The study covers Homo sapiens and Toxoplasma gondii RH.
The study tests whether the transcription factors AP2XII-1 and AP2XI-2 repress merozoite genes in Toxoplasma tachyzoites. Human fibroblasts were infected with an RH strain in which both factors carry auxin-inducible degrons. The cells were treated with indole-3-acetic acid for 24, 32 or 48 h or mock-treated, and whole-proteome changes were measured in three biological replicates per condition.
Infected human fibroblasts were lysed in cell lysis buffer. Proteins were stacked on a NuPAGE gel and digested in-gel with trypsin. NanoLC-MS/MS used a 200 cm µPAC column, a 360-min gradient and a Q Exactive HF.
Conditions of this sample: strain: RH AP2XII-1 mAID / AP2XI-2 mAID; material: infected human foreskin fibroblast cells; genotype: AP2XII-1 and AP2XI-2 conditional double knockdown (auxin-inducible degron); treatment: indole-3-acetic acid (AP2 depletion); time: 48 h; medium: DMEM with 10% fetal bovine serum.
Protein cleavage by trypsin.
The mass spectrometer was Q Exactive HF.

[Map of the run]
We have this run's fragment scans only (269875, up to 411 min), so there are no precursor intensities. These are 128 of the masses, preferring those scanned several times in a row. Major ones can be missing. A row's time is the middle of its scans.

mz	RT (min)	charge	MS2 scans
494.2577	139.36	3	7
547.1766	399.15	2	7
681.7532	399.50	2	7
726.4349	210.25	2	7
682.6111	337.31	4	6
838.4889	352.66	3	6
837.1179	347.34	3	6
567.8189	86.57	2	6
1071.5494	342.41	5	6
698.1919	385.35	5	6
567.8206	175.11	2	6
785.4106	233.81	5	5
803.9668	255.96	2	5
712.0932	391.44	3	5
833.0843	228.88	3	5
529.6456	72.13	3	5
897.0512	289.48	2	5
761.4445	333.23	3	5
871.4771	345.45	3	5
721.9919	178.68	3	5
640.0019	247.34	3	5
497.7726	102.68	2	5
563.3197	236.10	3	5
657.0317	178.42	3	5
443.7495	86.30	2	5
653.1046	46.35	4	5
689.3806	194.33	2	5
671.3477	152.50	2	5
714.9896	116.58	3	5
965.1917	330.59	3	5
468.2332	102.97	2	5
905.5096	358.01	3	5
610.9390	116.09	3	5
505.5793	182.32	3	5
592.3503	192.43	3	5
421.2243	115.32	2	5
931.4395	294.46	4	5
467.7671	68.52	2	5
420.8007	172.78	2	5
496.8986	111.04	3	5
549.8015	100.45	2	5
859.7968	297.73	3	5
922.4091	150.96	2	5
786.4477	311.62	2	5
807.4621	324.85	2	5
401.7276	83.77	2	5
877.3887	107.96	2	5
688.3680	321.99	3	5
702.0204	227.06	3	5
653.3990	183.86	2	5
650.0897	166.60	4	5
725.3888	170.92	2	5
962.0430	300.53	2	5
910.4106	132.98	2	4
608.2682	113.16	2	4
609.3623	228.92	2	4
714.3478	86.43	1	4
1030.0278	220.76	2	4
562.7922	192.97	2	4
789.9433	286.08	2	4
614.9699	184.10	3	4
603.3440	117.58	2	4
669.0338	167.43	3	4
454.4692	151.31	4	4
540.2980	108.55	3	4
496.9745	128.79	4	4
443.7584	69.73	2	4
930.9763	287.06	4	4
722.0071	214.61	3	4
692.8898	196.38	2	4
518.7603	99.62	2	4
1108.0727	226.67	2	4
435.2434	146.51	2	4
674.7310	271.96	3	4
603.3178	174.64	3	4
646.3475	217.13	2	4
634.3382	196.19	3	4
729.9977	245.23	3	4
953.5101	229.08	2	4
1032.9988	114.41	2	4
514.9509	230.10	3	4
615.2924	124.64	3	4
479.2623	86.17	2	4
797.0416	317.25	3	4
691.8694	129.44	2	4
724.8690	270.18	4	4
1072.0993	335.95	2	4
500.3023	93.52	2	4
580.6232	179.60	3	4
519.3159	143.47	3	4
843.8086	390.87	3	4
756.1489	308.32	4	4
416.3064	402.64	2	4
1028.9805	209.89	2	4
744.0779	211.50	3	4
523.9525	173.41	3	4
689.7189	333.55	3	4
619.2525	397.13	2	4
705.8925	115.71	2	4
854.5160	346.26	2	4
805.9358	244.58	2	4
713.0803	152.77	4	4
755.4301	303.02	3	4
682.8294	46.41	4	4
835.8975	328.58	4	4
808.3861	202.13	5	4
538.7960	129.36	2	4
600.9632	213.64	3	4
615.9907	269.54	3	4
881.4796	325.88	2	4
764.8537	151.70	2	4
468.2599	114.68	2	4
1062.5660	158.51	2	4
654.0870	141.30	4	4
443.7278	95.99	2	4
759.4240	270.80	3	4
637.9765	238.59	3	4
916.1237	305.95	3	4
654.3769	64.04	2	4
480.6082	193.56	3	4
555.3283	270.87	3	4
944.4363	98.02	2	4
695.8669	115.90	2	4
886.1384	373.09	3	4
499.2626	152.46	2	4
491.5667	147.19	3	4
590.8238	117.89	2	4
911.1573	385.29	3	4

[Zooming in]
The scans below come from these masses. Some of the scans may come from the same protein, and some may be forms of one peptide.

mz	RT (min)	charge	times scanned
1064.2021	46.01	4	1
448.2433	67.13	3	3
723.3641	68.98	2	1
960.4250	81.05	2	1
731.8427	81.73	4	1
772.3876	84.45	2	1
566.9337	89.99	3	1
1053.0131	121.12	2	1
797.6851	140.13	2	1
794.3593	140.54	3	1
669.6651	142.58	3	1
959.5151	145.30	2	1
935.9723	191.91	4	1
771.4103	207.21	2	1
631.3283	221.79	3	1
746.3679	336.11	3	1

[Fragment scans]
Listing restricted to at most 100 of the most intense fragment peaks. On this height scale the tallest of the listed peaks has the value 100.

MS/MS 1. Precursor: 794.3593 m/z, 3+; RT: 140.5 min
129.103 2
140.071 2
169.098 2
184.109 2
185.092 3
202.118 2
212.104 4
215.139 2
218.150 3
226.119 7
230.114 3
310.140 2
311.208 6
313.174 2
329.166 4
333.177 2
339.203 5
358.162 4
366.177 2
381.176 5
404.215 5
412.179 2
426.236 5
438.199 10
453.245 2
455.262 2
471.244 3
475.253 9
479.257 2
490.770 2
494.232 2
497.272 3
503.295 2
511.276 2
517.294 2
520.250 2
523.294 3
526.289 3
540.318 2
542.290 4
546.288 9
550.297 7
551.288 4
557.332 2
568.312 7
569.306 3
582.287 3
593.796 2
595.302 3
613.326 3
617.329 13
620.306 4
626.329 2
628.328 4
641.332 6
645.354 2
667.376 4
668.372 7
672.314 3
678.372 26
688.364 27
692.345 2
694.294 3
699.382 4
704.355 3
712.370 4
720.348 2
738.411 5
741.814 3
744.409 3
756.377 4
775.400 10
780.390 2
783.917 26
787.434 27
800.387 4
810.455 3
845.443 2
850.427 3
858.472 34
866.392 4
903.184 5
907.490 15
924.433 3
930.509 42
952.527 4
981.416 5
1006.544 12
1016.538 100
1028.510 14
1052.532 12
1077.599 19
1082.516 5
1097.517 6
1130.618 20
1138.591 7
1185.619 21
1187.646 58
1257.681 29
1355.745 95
Peak annotations:
- y4, 494.23
- y8, 866.39
- y9 +D, 981.42
- y13^2+, 741.81
- b3 +LED, 358.16
- b4 +L, 471.24
- y1-18, 129.10
- a2, 215.14
First choice: LEDLEEAVKDEEDATAEM(+15.99)AEK
Match confidence: 90%
Source protein: Tyrosine specific protein phosphatases domain-containing protein (TGRH88_017350, A0A7J6KE16, Toxoplasma gondii)

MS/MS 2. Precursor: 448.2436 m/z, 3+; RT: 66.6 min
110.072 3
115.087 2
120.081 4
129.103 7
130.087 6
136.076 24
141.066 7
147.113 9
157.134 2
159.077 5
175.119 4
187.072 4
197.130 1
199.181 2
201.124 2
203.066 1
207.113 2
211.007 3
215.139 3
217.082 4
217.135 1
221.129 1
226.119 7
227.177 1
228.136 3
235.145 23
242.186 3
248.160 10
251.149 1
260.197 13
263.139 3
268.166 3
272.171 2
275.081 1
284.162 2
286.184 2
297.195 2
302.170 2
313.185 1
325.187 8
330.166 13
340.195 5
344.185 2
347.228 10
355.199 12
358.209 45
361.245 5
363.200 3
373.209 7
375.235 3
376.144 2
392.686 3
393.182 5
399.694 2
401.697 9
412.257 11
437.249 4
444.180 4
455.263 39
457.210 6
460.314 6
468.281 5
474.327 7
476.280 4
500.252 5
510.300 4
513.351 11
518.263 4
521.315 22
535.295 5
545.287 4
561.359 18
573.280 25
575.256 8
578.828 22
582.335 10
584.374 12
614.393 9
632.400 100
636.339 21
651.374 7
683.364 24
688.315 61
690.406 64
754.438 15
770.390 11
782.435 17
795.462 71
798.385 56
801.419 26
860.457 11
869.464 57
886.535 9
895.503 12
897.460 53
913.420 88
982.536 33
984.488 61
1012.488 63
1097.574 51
Peak annotations: no ion series assigned
First choice: none found

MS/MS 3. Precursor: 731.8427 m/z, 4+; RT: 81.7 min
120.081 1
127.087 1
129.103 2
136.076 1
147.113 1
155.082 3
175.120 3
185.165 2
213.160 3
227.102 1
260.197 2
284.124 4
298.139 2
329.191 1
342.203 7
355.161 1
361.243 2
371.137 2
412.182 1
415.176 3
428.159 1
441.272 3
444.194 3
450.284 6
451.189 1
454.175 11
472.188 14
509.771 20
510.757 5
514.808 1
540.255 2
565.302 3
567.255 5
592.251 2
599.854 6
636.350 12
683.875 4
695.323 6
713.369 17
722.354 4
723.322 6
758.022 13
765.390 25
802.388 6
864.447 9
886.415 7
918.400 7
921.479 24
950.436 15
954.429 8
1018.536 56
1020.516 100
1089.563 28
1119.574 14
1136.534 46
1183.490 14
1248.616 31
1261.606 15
Peak annotations:
- y1 +R, 175.12
- y3 +KF, 450.28
- y4 +D, 565.30
- y5 +A, 636.35
- y6 +E, 765.39
- y7 +V, 864.45
- y8 +G, 921.48
- y9 +P, 1018.54
- y9^2+, 509.77
- y10 +A, 1089.56
- y12 +GD, 1261.61
- y17^2+, 886.42
- y19^2+ +GA, 950.44
- y23^2+, 1136.53
- y23^3+, 758.02
- b2 +GP, 155.08
- b3 +E, 284.12
- b4 +A, 355.16
- b5 +G, 412.18
- b21^2+, 918.40
- b6-18, 451.19
- a2, 127.09
- int PE, 227.10
- int PEA, 298.14
- F immonium, 120.08
First choice: GPEAGGPSPGAFGAGHGQMGDAPGVEADKFR
Match confidence: 99%
Source protein: Tyrosine specific protein phosphatases domain-containing protein (TGRH88_017350, A0A7J6KE16, Toxoplasma gondii)

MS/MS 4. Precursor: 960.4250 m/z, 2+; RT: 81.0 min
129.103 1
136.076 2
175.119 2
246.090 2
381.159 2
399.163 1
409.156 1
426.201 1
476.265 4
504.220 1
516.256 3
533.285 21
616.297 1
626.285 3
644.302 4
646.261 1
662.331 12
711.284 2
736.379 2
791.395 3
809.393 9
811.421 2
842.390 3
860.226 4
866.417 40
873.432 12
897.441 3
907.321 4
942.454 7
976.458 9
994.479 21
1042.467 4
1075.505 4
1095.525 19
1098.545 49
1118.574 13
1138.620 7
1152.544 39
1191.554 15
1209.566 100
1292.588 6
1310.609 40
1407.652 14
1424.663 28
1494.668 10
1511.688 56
Peak annotations:
- y1 +R, 175.12
- y4 +PGF, 476.27
- y5 +G, 533.29
- y6 +E, 662.33
- y7 +F, 809.39
- y8 +G, 866.42
- y9 +Q, 994.48
- y10 +T, 1095.53
- y11 +G, 1152.54
- y12 +G, 1209.57
- y13 +T, 1310.61
- y14 +N, 1424.66
- y15 +S, 1511.69
- b3 +GGM, 246.09
- b4 +Y, 409.16
- b7 +SNT, 711.28
- y5-17, 516.26
- y7-18, 791.40
- y9-18, 976.46
- y12-18, 1191.55
- y13-18, 1292.59
- y14-17, 1407.65
- y15-17, 1494.67
- a4, 381.16
- Y immonium, 136.08
First choice: GGMYSNTGGTQGFEGPGFR
Match confidence: 99%
Source protein: Tyrosine specific protein phosphatases domain-containing protein (TGRH88_017350, A0A7J6KE16, Toxoplasma gondii)

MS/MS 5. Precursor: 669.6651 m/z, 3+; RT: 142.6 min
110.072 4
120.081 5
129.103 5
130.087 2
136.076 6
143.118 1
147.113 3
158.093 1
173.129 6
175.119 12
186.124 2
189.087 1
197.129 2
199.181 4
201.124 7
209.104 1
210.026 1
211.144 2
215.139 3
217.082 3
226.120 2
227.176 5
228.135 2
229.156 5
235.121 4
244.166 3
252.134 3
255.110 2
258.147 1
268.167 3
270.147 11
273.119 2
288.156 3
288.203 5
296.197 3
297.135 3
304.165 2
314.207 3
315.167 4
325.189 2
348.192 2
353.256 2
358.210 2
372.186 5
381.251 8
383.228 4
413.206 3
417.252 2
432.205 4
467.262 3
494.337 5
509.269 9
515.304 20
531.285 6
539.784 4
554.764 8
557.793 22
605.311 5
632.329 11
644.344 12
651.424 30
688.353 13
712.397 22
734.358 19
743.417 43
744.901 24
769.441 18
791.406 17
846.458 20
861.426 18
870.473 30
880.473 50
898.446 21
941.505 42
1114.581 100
Peak annotations:
- y1 +R, 175.12
- y2 +L, 288.20
- y3 +E, 417.25
- y7, 870.47
- y8 +A, 941.51
- y9^2+ +H, 539.78
- y1-17, 158.09
- b2-18, 297.14
- H immonium, 110.07
First choice: QWMPTVDAHANEPLELR
Match confidence: 65%
Source protein: Uncharacterized protein (BN1205_101007, A0A125YXA8, Toxoplasma gondii), if the peptide is right

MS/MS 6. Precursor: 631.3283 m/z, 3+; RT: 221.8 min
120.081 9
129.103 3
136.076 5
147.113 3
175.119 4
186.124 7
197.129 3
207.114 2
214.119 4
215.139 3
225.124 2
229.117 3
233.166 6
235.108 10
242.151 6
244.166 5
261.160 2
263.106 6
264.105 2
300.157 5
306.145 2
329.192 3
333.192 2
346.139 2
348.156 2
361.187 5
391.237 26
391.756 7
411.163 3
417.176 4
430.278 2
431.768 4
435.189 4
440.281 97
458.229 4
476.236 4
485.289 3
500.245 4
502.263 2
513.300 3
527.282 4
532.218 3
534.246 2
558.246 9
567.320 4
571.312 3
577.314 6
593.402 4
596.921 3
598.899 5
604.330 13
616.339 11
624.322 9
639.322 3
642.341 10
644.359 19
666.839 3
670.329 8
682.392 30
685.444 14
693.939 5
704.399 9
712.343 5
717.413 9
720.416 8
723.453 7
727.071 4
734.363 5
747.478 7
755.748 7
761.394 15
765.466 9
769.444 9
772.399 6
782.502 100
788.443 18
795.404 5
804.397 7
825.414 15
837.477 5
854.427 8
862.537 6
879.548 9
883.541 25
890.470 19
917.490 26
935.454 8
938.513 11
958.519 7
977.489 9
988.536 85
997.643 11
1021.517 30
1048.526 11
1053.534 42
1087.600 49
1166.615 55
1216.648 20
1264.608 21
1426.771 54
Peak annotations:
- y1 +K, 147.11
- y4 +EAE, 476.24
- y5 +K, 604.33
- y6 +L, 717.41
- y7 +A, 788.44
- y8 +E, 917.49
- y9 +A, 988.54
- y10 +V, 1087.60
- y11 +E, 1216.65
- y14^2+ +SFA, 761.39
- b3 +AAV, 242.15
- b5 +ES, 458.23
- y1-18, 129.10
- int AVE, 300.16
- int SFA, 306.15
- int FAE, 348.16
- int ESFA, 435.19
- F immonium, 120.08
First choice: AAVESFAEVAEALKEAEK
Match confidence: 99%
Source protein: Uncharacterized protein (BN1205_101007, A0A125YXA8, Toxoplasma gondii)
Another precursor seems to contribute: NVFIIGATNRPDIIDPAILRPGR [z=4] - y1 175.12, b2 214.12, y3 329.19, b3 361.19, y7 782.50, y8 879.55

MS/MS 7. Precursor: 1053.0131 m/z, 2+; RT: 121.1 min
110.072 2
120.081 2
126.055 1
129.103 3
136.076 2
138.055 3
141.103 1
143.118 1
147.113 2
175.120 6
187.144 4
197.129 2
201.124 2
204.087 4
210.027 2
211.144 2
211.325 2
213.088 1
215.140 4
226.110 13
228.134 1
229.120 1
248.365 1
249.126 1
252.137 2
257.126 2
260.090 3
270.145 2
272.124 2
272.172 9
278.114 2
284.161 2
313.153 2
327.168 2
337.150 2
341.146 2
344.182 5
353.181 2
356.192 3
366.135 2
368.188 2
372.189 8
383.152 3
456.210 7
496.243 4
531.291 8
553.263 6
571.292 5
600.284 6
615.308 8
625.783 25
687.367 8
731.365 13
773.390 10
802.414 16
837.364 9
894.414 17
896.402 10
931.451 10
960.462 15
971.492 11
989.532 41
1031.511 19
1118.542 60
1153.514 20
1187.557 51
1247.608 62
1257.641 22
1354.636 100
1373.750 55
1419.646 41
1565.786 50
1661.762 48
Peak annotations:
- y1 +R, 175.12
- y4 +LQD, 531.29
- y6 +AE, 731.37
- y7 +A, 802.41
- y9 +TQ, 1031.51
- y10 +S, 1118.54
- y11 +E, 1247.61
- y15, 1661.76
- b2 +TL, 215.14
- b3 +E, 344.18
- b6 +VGD, 615.31
- b2-18, 197.13
- a2, 187.14
- int VGD, 272.12
- int TQAA, 372.19
First choice: TLEVGDLEESTQAAELQDR with an M+1 precursor
Match confidence: 99%
Source protein: Uncharacterized protein (BN1205_101007, A0A125YXA8, Toxoplasma gondii)

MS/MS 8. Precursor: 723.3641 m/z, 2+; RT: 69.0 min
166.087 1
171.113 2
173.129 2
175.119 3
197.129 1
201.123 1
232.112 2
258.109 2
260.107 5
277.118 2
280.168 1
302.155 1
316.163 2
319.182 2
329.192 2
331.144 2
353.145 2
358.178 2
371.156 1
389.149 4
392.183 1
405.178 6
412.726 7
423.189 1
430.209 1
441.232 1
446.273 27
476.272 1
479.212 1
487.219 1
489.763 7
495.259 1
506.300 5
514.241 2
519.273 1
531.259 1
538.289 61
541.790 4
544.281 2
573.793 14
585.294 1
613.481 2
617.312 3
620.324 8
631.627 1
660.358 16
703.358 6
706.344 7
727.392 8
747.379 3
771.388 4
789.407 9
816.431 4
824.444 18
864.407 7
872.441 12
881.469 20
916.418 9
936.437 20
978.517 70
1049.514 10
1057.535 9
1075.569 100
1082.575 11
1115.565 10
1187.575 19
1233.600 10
Peak annotations:
- y1 +R, 175.12
- y3 +PG, 329.19
- y7, 727.39
- y8 +P, 824.44
- y8^2+, 412.73
- y9 +G, 881.47
- y9^2+, 441.23
- y10 +P, 978.52
- y10^2+, 489.76
- y11 +P, 1075.57
- y11^2+, 538.29
- b4, 371.16
- b4-18, 353.15
First choice: DGPTPPGPPGPFPGR
Match confidence: 99%
Source protein: Tyrosine specific protein phosphatases domain-containing protein (TGRH88_017350, A0A7J6KE16, Toxoplasma gondii)

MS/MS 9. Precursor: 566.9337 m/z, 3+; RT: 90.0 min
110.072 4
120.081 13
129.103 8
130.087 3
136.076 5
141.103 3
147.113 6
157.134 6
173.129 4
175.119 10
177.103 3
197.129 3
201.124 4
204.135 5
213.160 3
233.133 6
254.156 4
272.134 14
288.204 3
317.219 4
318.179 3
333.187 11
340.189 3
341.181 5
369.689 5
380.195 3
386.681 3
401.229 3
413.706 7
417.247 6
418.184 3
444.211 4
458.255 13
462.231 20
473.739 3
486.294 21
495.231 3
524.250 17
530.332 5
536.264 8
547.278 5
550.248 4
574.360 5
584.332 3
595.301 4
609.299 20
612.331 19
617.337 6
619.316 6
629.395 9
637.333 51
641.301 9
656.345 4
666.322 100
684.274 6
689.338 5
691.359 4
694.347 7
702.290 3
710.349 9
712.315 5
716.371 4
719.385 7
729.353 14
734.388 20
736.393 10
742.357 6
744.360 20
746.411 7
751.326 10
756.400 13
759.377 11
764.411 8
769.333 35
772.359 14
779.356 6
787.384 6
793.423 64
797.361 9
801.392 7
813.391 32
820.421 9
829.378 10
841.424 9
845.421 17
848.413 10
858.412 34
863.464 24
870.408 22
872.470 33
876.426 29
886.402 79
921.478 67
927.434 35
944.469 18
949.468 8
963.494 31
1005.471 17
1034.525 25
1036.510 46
Peak annotations:
- y1 +R, 175.12
- y3 +GT, 333.19
- y4 +E, 462.23
- y5 +F, 609.30
- y6 +G, 666.32
- y7 +F, 813.39
- y8 +G, 870.41
- y9 +G, 927.43
- b3 +RPF, 401.23
- b4 +G, 458.26
- b6 +PG, 612.33
- b7 +C(+57.02), 772.36
- b7^2+, 386.68
- b8 +G, 829.38
- b9 +G, 886.40
- b14^2+, 712.32
- b6-17, 595.30
- a6, 584.33
- a7, 744.36
- F immonium, 120.08
First choice: RPFGPGC(+57.02)GGFGFEGTR
Match confidence: 99%
Source protein: Tyrosine specific protein phosphatases domain-containing protein (TGRH88_017350, A0A7J6KE16, Toxoplasma gondii)

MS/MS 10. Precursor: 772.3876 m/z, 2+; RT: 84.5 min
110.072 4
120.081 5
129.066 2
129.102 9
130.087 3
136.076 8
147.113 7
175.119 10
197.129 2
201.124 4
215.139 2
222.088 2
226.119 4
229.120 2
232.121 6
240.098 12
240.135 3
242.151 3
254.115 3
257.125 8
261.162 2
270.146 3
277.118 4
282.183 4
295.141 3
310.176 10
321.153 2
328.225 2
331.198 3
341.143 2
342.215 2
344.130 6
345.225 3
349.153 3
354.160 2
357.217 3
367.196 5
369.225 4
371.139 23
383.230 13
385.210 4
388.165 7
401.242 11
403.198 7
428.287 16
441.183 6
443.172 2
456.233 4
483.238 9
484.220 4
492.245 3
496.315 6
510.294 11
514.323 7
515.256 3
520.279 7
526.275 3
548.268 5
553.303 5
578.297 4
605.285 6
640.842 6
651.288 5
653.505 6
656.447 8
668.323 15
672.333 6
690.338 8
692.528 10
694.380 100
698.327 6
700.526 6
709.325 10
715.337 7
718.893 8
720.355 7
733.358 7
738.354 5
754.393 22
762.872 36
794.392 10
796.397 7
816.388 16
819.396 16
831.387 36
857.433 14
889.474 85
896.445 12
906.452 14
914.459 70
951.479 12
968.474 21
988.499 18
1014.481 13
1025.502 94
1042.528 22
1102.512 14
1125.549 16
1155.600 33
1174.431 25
Peak annotations:
- y1 +K, 147.11
- y2 +Y, 310.18
- y4 +SL, 510.29
- y6 +PS, 694.38
- y7 +Y, 857.43
- y8 +G, 914.46
- y9 +Q, 1042.53
- y10 +I, 1155.60
- y10^2+, 578.30
- b2 +QQ, 257.13
- b3 +M, 388.17
- y1-18, 129.10
- y1-17, 130.09
- y8-18, 896.45
- y9-17, 1025.50
- b2-17, 240.10
- b3-17, 371.14
- b4-18, 483.24
- b4-17, 484.22
- b6-18, 668.32
- b7-18, 831.39
- b10-18, 1102.51
- precursor-18^2+, 762.87
- int SL, 201.12
- int IQ, 242.15
- int QGY, 349.15
- int PSSL, 385.21
- int PSSLY, 548.27
- Y immonium, 136.08
First choice: QQMIQGYPSSLYK with an M+1 precursor
Match confidence: 99%
Source protein: Tyrosine specific protein phosphatases domain-containing protein (TGRH88_017350, A0A7J6KE16, Toxoplasma gondii)

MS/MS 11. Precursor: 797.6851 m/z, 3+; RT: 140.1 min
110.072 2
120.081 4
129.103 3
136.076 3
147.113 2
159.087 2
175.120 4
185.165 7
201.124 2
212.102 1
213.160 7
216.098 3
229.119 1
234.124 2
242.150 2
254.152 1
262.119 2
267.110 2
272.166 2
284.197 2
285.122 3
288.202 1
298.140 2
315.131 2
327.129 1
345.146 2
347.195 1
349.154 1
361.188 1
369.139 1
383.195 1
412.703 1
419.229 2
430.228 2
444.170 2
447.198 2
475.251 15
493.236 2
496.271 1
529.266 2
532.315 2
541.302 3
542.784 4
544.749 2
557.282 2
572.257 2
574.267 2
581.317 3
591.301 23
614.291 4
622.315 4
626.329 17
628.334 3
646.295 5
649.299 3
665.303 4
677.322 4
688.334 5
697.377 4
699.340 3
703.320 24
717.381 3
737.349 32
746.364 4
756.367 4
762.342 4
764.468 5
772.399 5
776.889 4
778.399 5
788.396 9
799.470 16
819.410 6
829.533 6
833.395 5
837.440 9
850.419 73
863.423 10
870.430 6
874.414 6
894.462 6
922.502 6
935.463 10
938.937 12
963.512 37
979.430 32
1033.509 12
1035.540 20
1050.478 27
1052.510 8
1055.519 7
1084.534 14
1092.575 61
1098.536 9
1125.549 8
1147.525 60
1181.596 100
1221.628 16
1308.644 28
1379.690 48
Peak annotations:
- y1 +R, 175.12
- y3 +GE, 361.19
- y6 +GPM, 646.30
- y7 +G, 703.32
- y9 +EF, 979.43
- y10 +A, 1050.48
- y11 +P, 1147.53
- y11^2+, 574.27
- b2 +NF, 262.12
- b3 +S, 349.15
- y5-17, 572.26
- a2, 234.12
- F immonium, 120.08
- Y immonium, 136.08
First choice: NFSNFGYGNQNPAEFGGPMGER with an M+1 precursor
Match confidence: 80%
Source protein: Tyrosine specific protein phosphatases domain-containing protein (TGRH88_017350, A0A7J6KE16, Toxoplasma gondii), if the peptide is right

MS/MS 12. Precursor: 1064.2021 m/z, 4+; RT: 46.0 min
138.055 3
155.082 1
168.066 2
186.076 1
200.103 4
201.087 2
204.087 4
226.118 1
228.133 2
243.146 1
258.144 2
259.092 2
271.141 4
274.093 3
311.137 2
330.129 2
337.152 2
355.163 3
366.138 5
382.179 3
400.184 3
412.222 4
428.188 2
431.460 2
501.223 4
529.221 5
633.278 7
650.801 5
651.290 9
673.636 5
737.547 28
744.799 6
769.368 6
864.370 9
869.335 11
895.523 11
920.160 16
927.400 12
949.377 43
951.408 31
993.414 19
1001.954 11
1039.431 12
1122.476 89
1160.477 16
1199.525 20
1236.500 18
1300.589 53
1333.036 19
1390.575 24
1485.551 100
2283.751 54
Peak annotations:
- y7, 864.37
- y8 +E, 993.41
- y9 +E, 1122.48
- y10 +N, 1236.50
- y25^2+, 1390.58
- y25^3+, 927.40
- b3 +AGA, 200.10
- b4 +A, 271.14
- b5 +E, 400.18
- b6 +E, 529.22
- y2-18, 258.14
- b5-18, 382.18
- a4, 243.15
- int AEE, 330.13
First choice: AGAAEEETQGTGQQDGGPPSKEEM(+15.99)KGEN(+0.98)GENEEAC(+57.02)EEVEK with an M+1 precursor
Match confidence: 40%
Not ruled out: AGAAEEETQGTGQQDGGPPSKEEM(+15.99)KGENGENEEAC(+57.02)EEVEK with an M+2 precursor (15%)
The 1 Da shift has two readings: isotope or deamidation.
Source protein: Tyrosine specific protein phosphatases domain-containing protein (TGRH88_017350, A0A7J6KE16, Toxoplasma gondii), if the peptide is right

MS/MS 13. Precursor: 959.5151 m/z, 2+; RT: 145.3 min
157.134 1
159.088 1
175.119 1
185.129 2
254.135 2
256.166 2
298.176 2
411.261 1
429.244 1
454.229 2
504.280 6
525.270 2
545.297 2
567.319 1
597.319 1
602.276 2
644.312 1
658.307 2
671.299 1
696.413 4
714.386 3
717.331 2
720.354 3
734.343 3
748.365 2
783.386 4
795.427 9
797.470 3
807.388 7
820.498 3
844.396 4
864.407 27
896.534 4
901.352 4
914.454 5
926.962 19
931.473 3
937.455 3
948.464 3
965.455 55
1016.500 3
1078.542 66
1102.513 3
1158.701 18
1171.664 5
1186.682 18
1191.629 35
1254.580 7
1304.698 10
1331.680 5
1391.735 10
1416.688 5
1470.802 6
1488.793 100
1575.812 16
Peak annotations:
- y1 +R, 175.12
- y4 +ESI, 504.28
- y6 +TD, 720.35
- y7 +S, 807.39
- y8 +G, 864.41
- y9 +T, 965.46
- y10 +L, 1078.54
- y11 +L, 1191.63
- y12 +L, 1304.70
- y13 +S, 1391.74
- y14 +P, 1488.79
- y15 +S, 1575.81
- b2 +AI, 185.13
- b3 +A, 256.17
- y5-17, 602.28
- a2, 157.13
- int PSL, 298.18
- int PSLL, 411.26
First choice: AIASSPSLLLTGSTDESIR
Match confidence: 99%
Source protein: PAK1 interacting protein, putative (BN1205_090440, B6KFH3, Toxoplasma gondii)

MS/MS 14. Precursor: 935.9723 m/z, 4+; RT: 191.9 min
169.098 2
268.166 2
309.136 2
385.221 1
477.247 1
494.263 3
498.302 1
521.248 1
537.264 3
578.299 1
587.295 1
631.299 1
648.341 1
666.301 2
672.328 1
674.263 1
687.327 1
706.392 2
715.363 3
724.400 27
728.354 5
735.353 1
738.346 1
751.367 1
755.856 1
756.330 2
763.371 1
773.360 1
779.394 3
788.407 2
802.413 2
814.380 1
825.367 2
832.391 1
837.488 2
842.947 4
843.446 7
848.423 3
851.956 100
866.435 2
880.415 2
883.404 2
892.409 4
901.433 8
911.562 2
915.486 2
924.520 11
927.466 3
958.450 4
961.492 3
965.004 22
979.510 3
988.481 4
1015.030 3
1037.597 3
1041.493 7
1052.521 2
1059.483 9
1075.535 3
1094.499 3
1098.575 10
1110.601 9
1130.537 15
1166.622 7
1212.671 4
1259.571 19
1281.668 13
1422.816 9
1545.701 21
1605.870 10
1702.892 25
Peak annotations:
- y3 +HTK, 385.22
- y4 +L, 498.30
- y6 +PE, 724.40
- y7 +I, 837.49
- y8 +S, 924.52
- y9 +L, 1037.60
- y10 +E, 1166.62
- y11 +D, 1281.67
- y14 +PNI, 1605.87
- y15 +P, 1702.89
- y15^2+, 851.96
- y17^2+ +PE, 965.00
- y20^2+ +PAV, 1098.58
- b5, 587.30
- b6 +Q, 715.36
- b8 +GE, 901.43
- b9 +G, 958.45
- b10 +T, 1059.48
- b11 +A, 1130.54
- b12 +E, 1259.57
- b15 +QSA, 1545.70
- b15^2+, 773.36
- y6-18, 706.39
- y15-18^2+, 842.95
- y15-17^2+, 843.45
- b8-18, 883.40
- b10-18, 1041.49
- b10-18^2+, 521.25
- int AP, 169.10
- int PAV, 268.17
- int PELH, 477.25
- int PAVPE, 494.26
- int PPNID, 537.26
- int PEPPNI, 648.34
First choice: KVEETQGEGTAEQSAPAVPEPPNIDELSIPELHTK
Match confidence: 99%
Source protein: Tyrosine specific protein phosphatases domain-containing protein (TGRH88_017350, A0A7J6KE16, Toxoplasma gondii)

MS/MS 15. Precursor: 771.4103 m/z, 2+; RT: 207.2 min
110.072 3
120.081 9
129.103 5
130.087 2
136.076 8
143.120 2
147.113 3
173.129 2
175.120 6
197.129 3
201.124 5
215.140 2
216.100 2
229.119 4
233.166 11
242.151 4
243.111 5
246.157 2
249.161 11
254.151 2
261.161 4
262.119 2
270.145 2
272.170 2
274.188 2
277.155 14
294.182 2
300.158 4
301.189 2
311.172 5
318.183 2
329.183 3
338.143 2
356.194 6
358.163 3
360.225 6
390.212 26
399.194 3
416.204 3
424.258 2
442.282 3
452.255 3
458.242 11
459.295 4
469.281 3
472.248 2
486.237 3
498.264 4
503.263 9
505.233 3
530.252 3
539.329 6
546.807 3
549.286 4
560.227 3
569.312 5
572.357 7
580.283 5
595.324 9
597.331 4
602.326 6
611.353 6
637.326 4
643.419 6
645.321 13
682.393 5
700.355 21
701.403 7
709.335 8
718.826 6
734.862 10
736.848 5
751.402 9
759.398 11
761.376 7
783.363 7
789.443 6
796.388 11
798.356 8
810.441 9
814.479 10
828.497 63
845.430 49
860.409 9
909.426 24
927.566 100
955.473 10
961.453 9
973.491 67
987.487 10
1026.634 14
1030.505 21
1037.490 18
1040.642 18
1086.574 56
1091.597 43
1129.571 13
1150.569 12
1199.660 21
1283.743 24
Peak annotations:
- y1 +R, 175.12
- y2 +A, 246.16
- y6, 602.33
- y8 +EE, 860.41
- y9 +L, 973.49
- y10 +G, 1030.51
- y11 +V, 1129.57
- b3 +GLE, 300.16
- y9-18, 955.47
- a2, 143.12
First choice: GLEIVGLEELGADAR
Match confidence: 30%
Source protein: PAK1 interacting protein, putative (BN1205_090440, B6KFH3, Toxoplasma gondii), if the peptide is right

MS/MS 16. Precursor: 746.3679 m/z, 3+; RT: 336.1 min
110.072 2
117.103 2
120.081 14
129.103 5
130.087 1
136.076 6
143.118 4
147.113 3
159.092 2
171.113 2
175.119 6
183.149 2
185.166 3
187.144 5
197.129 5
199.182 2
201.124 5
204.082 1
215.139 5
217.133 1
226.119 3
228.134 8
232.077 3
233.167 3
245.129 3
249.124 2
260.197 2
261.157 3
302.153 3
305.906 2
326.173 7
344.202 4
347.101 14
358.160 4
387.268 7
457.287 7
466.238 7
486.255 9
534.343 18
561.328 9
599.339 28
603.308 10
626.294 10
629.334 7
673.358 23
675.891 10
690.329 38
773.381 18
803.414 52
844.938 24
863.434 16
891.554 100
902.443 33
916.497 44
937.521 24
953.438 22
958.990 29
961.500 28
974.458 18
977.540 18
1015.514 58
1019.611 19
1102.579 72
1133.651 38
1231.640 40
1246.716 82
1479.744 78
Peak annotations:
- y1 +R, 175.12
- y4 +SFG, 466.24
- y5^2+ +H, 302.15
- y6 +S, 690.33
- y7 +L, 803.41
- y8 +L, 916.50
- y9 +W, 1102.58
- y12 +TFE, 1479.74
- b2 +VQ, 228.13
- int C(+57.02)AD, 347.10
- H immonium, 110.07
- F immonium, 120.08
- W immonium, 159.09
First choice: VQC(+57.02)ADIATFEWLLSHSFGR
Match confidence: 99%
Source protein: Tyrosine specific protein phosphatases domain-containing protein (TGRH88_017350, A0A7J6KE16, Toxoplasma gondii)

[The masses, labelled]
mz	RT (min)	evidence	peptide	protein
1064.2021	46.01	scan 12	AGAAEEETQGTGQQDGGPPSKEEM(+15.99)KGEN(+0.98)GENEEAC(+57.02)EEVEK with an M+1 precursor (only a guess)	Tyrosine specific protein phosphatases domain-containing protein (A0A7J6KE16), if the peptide is right
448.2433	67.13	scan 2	no label	-
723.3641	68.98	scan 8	DGPTPPGPPGPFPGR	Tyrosine specific protein phosphatases domain-containing protein (A0A7J6KE16)
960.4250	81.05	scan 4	GGMYSNTGGTQGFEGPGFR	Tyrosine specific protein phosphatases domain-containing protein (A0A7J6KE16)
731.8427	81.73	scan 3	GPEAGGPSPGAFGAGHGQMGDAPGVEADKFR	Tyrosine specific protein phosphatases domain-containing protein (A0A7J6KE16)
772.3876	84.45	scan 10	QQMIQGYPSSLYK with an M+1 precursor	Tyrosine specific protein phosphatases domain-containing protein (A0A7J6KE16)
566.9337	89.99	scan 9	RPFGPGC(+57.02)GGFGFEGTR	Tyrosine specific protein phosphatases domain-containing protein (A0A7J6KE16)
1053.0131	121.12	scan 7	TLEVGDLEESTQAAELQDR with an M+1 precursor	Uncharacterized protein (A0A125YXA8)
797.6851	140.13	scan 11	NFSNFGYGNQNPAEFGGPMGER with an M+1 precursor (uncertain)	Tyrosine specific protein phosphatases domain-containing protein (A0A7J6KE16), if the peptide is right
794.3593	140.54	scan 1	LEDLEEAVKDEEDATAEM(+15.99)AEK	Tyrosine specific protein phosphatases domain-containing protein (A0A7J6KE16)
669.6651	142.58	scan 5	QWMPTVDAHANEPLELR (uncertain)	Uncharacterized protein (A0A125YXA8), if the peptide is right
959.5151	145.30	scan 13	AIASSPSLLLTGSTDESIR	PAK1 interacting protein, putative (B6KFH3)
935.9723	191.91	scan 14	KVEETQGEGTAEQSAPAVPEPPNIDELSIPELHTK	Tyrosine specific protein phosphatases domain-containing protein (A0A7J6KE16)
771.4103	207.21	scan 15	GLEIVGLEELGADAR (only a guess)	PAK1 interacting protein, putative (B6KFH3), if the peptide is right
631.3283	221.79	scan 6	AAVESFAEVAEALKEAEK	Uncharacterized protein (A0A125YXA8)
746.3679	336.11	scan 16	VQC(+57.02)ADIATFEWLLSHSFGR	Tyrosine specific protein phosphatases domain-containing protein (A0A7J6KE16)

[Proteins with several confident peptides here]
- Scans 1, 3, 4, 8, 9, 10, 14 and 16: 8 peptides of Tyrosine specific protein phosphatases domain-containing protein (TGRH88_017350, A0A7J6KE16, Toxoplasma gondii). These scans cover residues 989-1044, 1075-1093, 1096-1108, 1256-1270, 1397-1412, 1467-1485 and 1706-1736 of its 1918 residues. Scans 11 and 12 may belong here too.
- Scans 6 and 7: 2 peptides of Uncharacterized protein (BN1205_101007, A0A125YXA8, Toxoplasma gondii). These scans cover residues 391-408 and 516-534 of its 575 residues. Scan 5 may belong here too.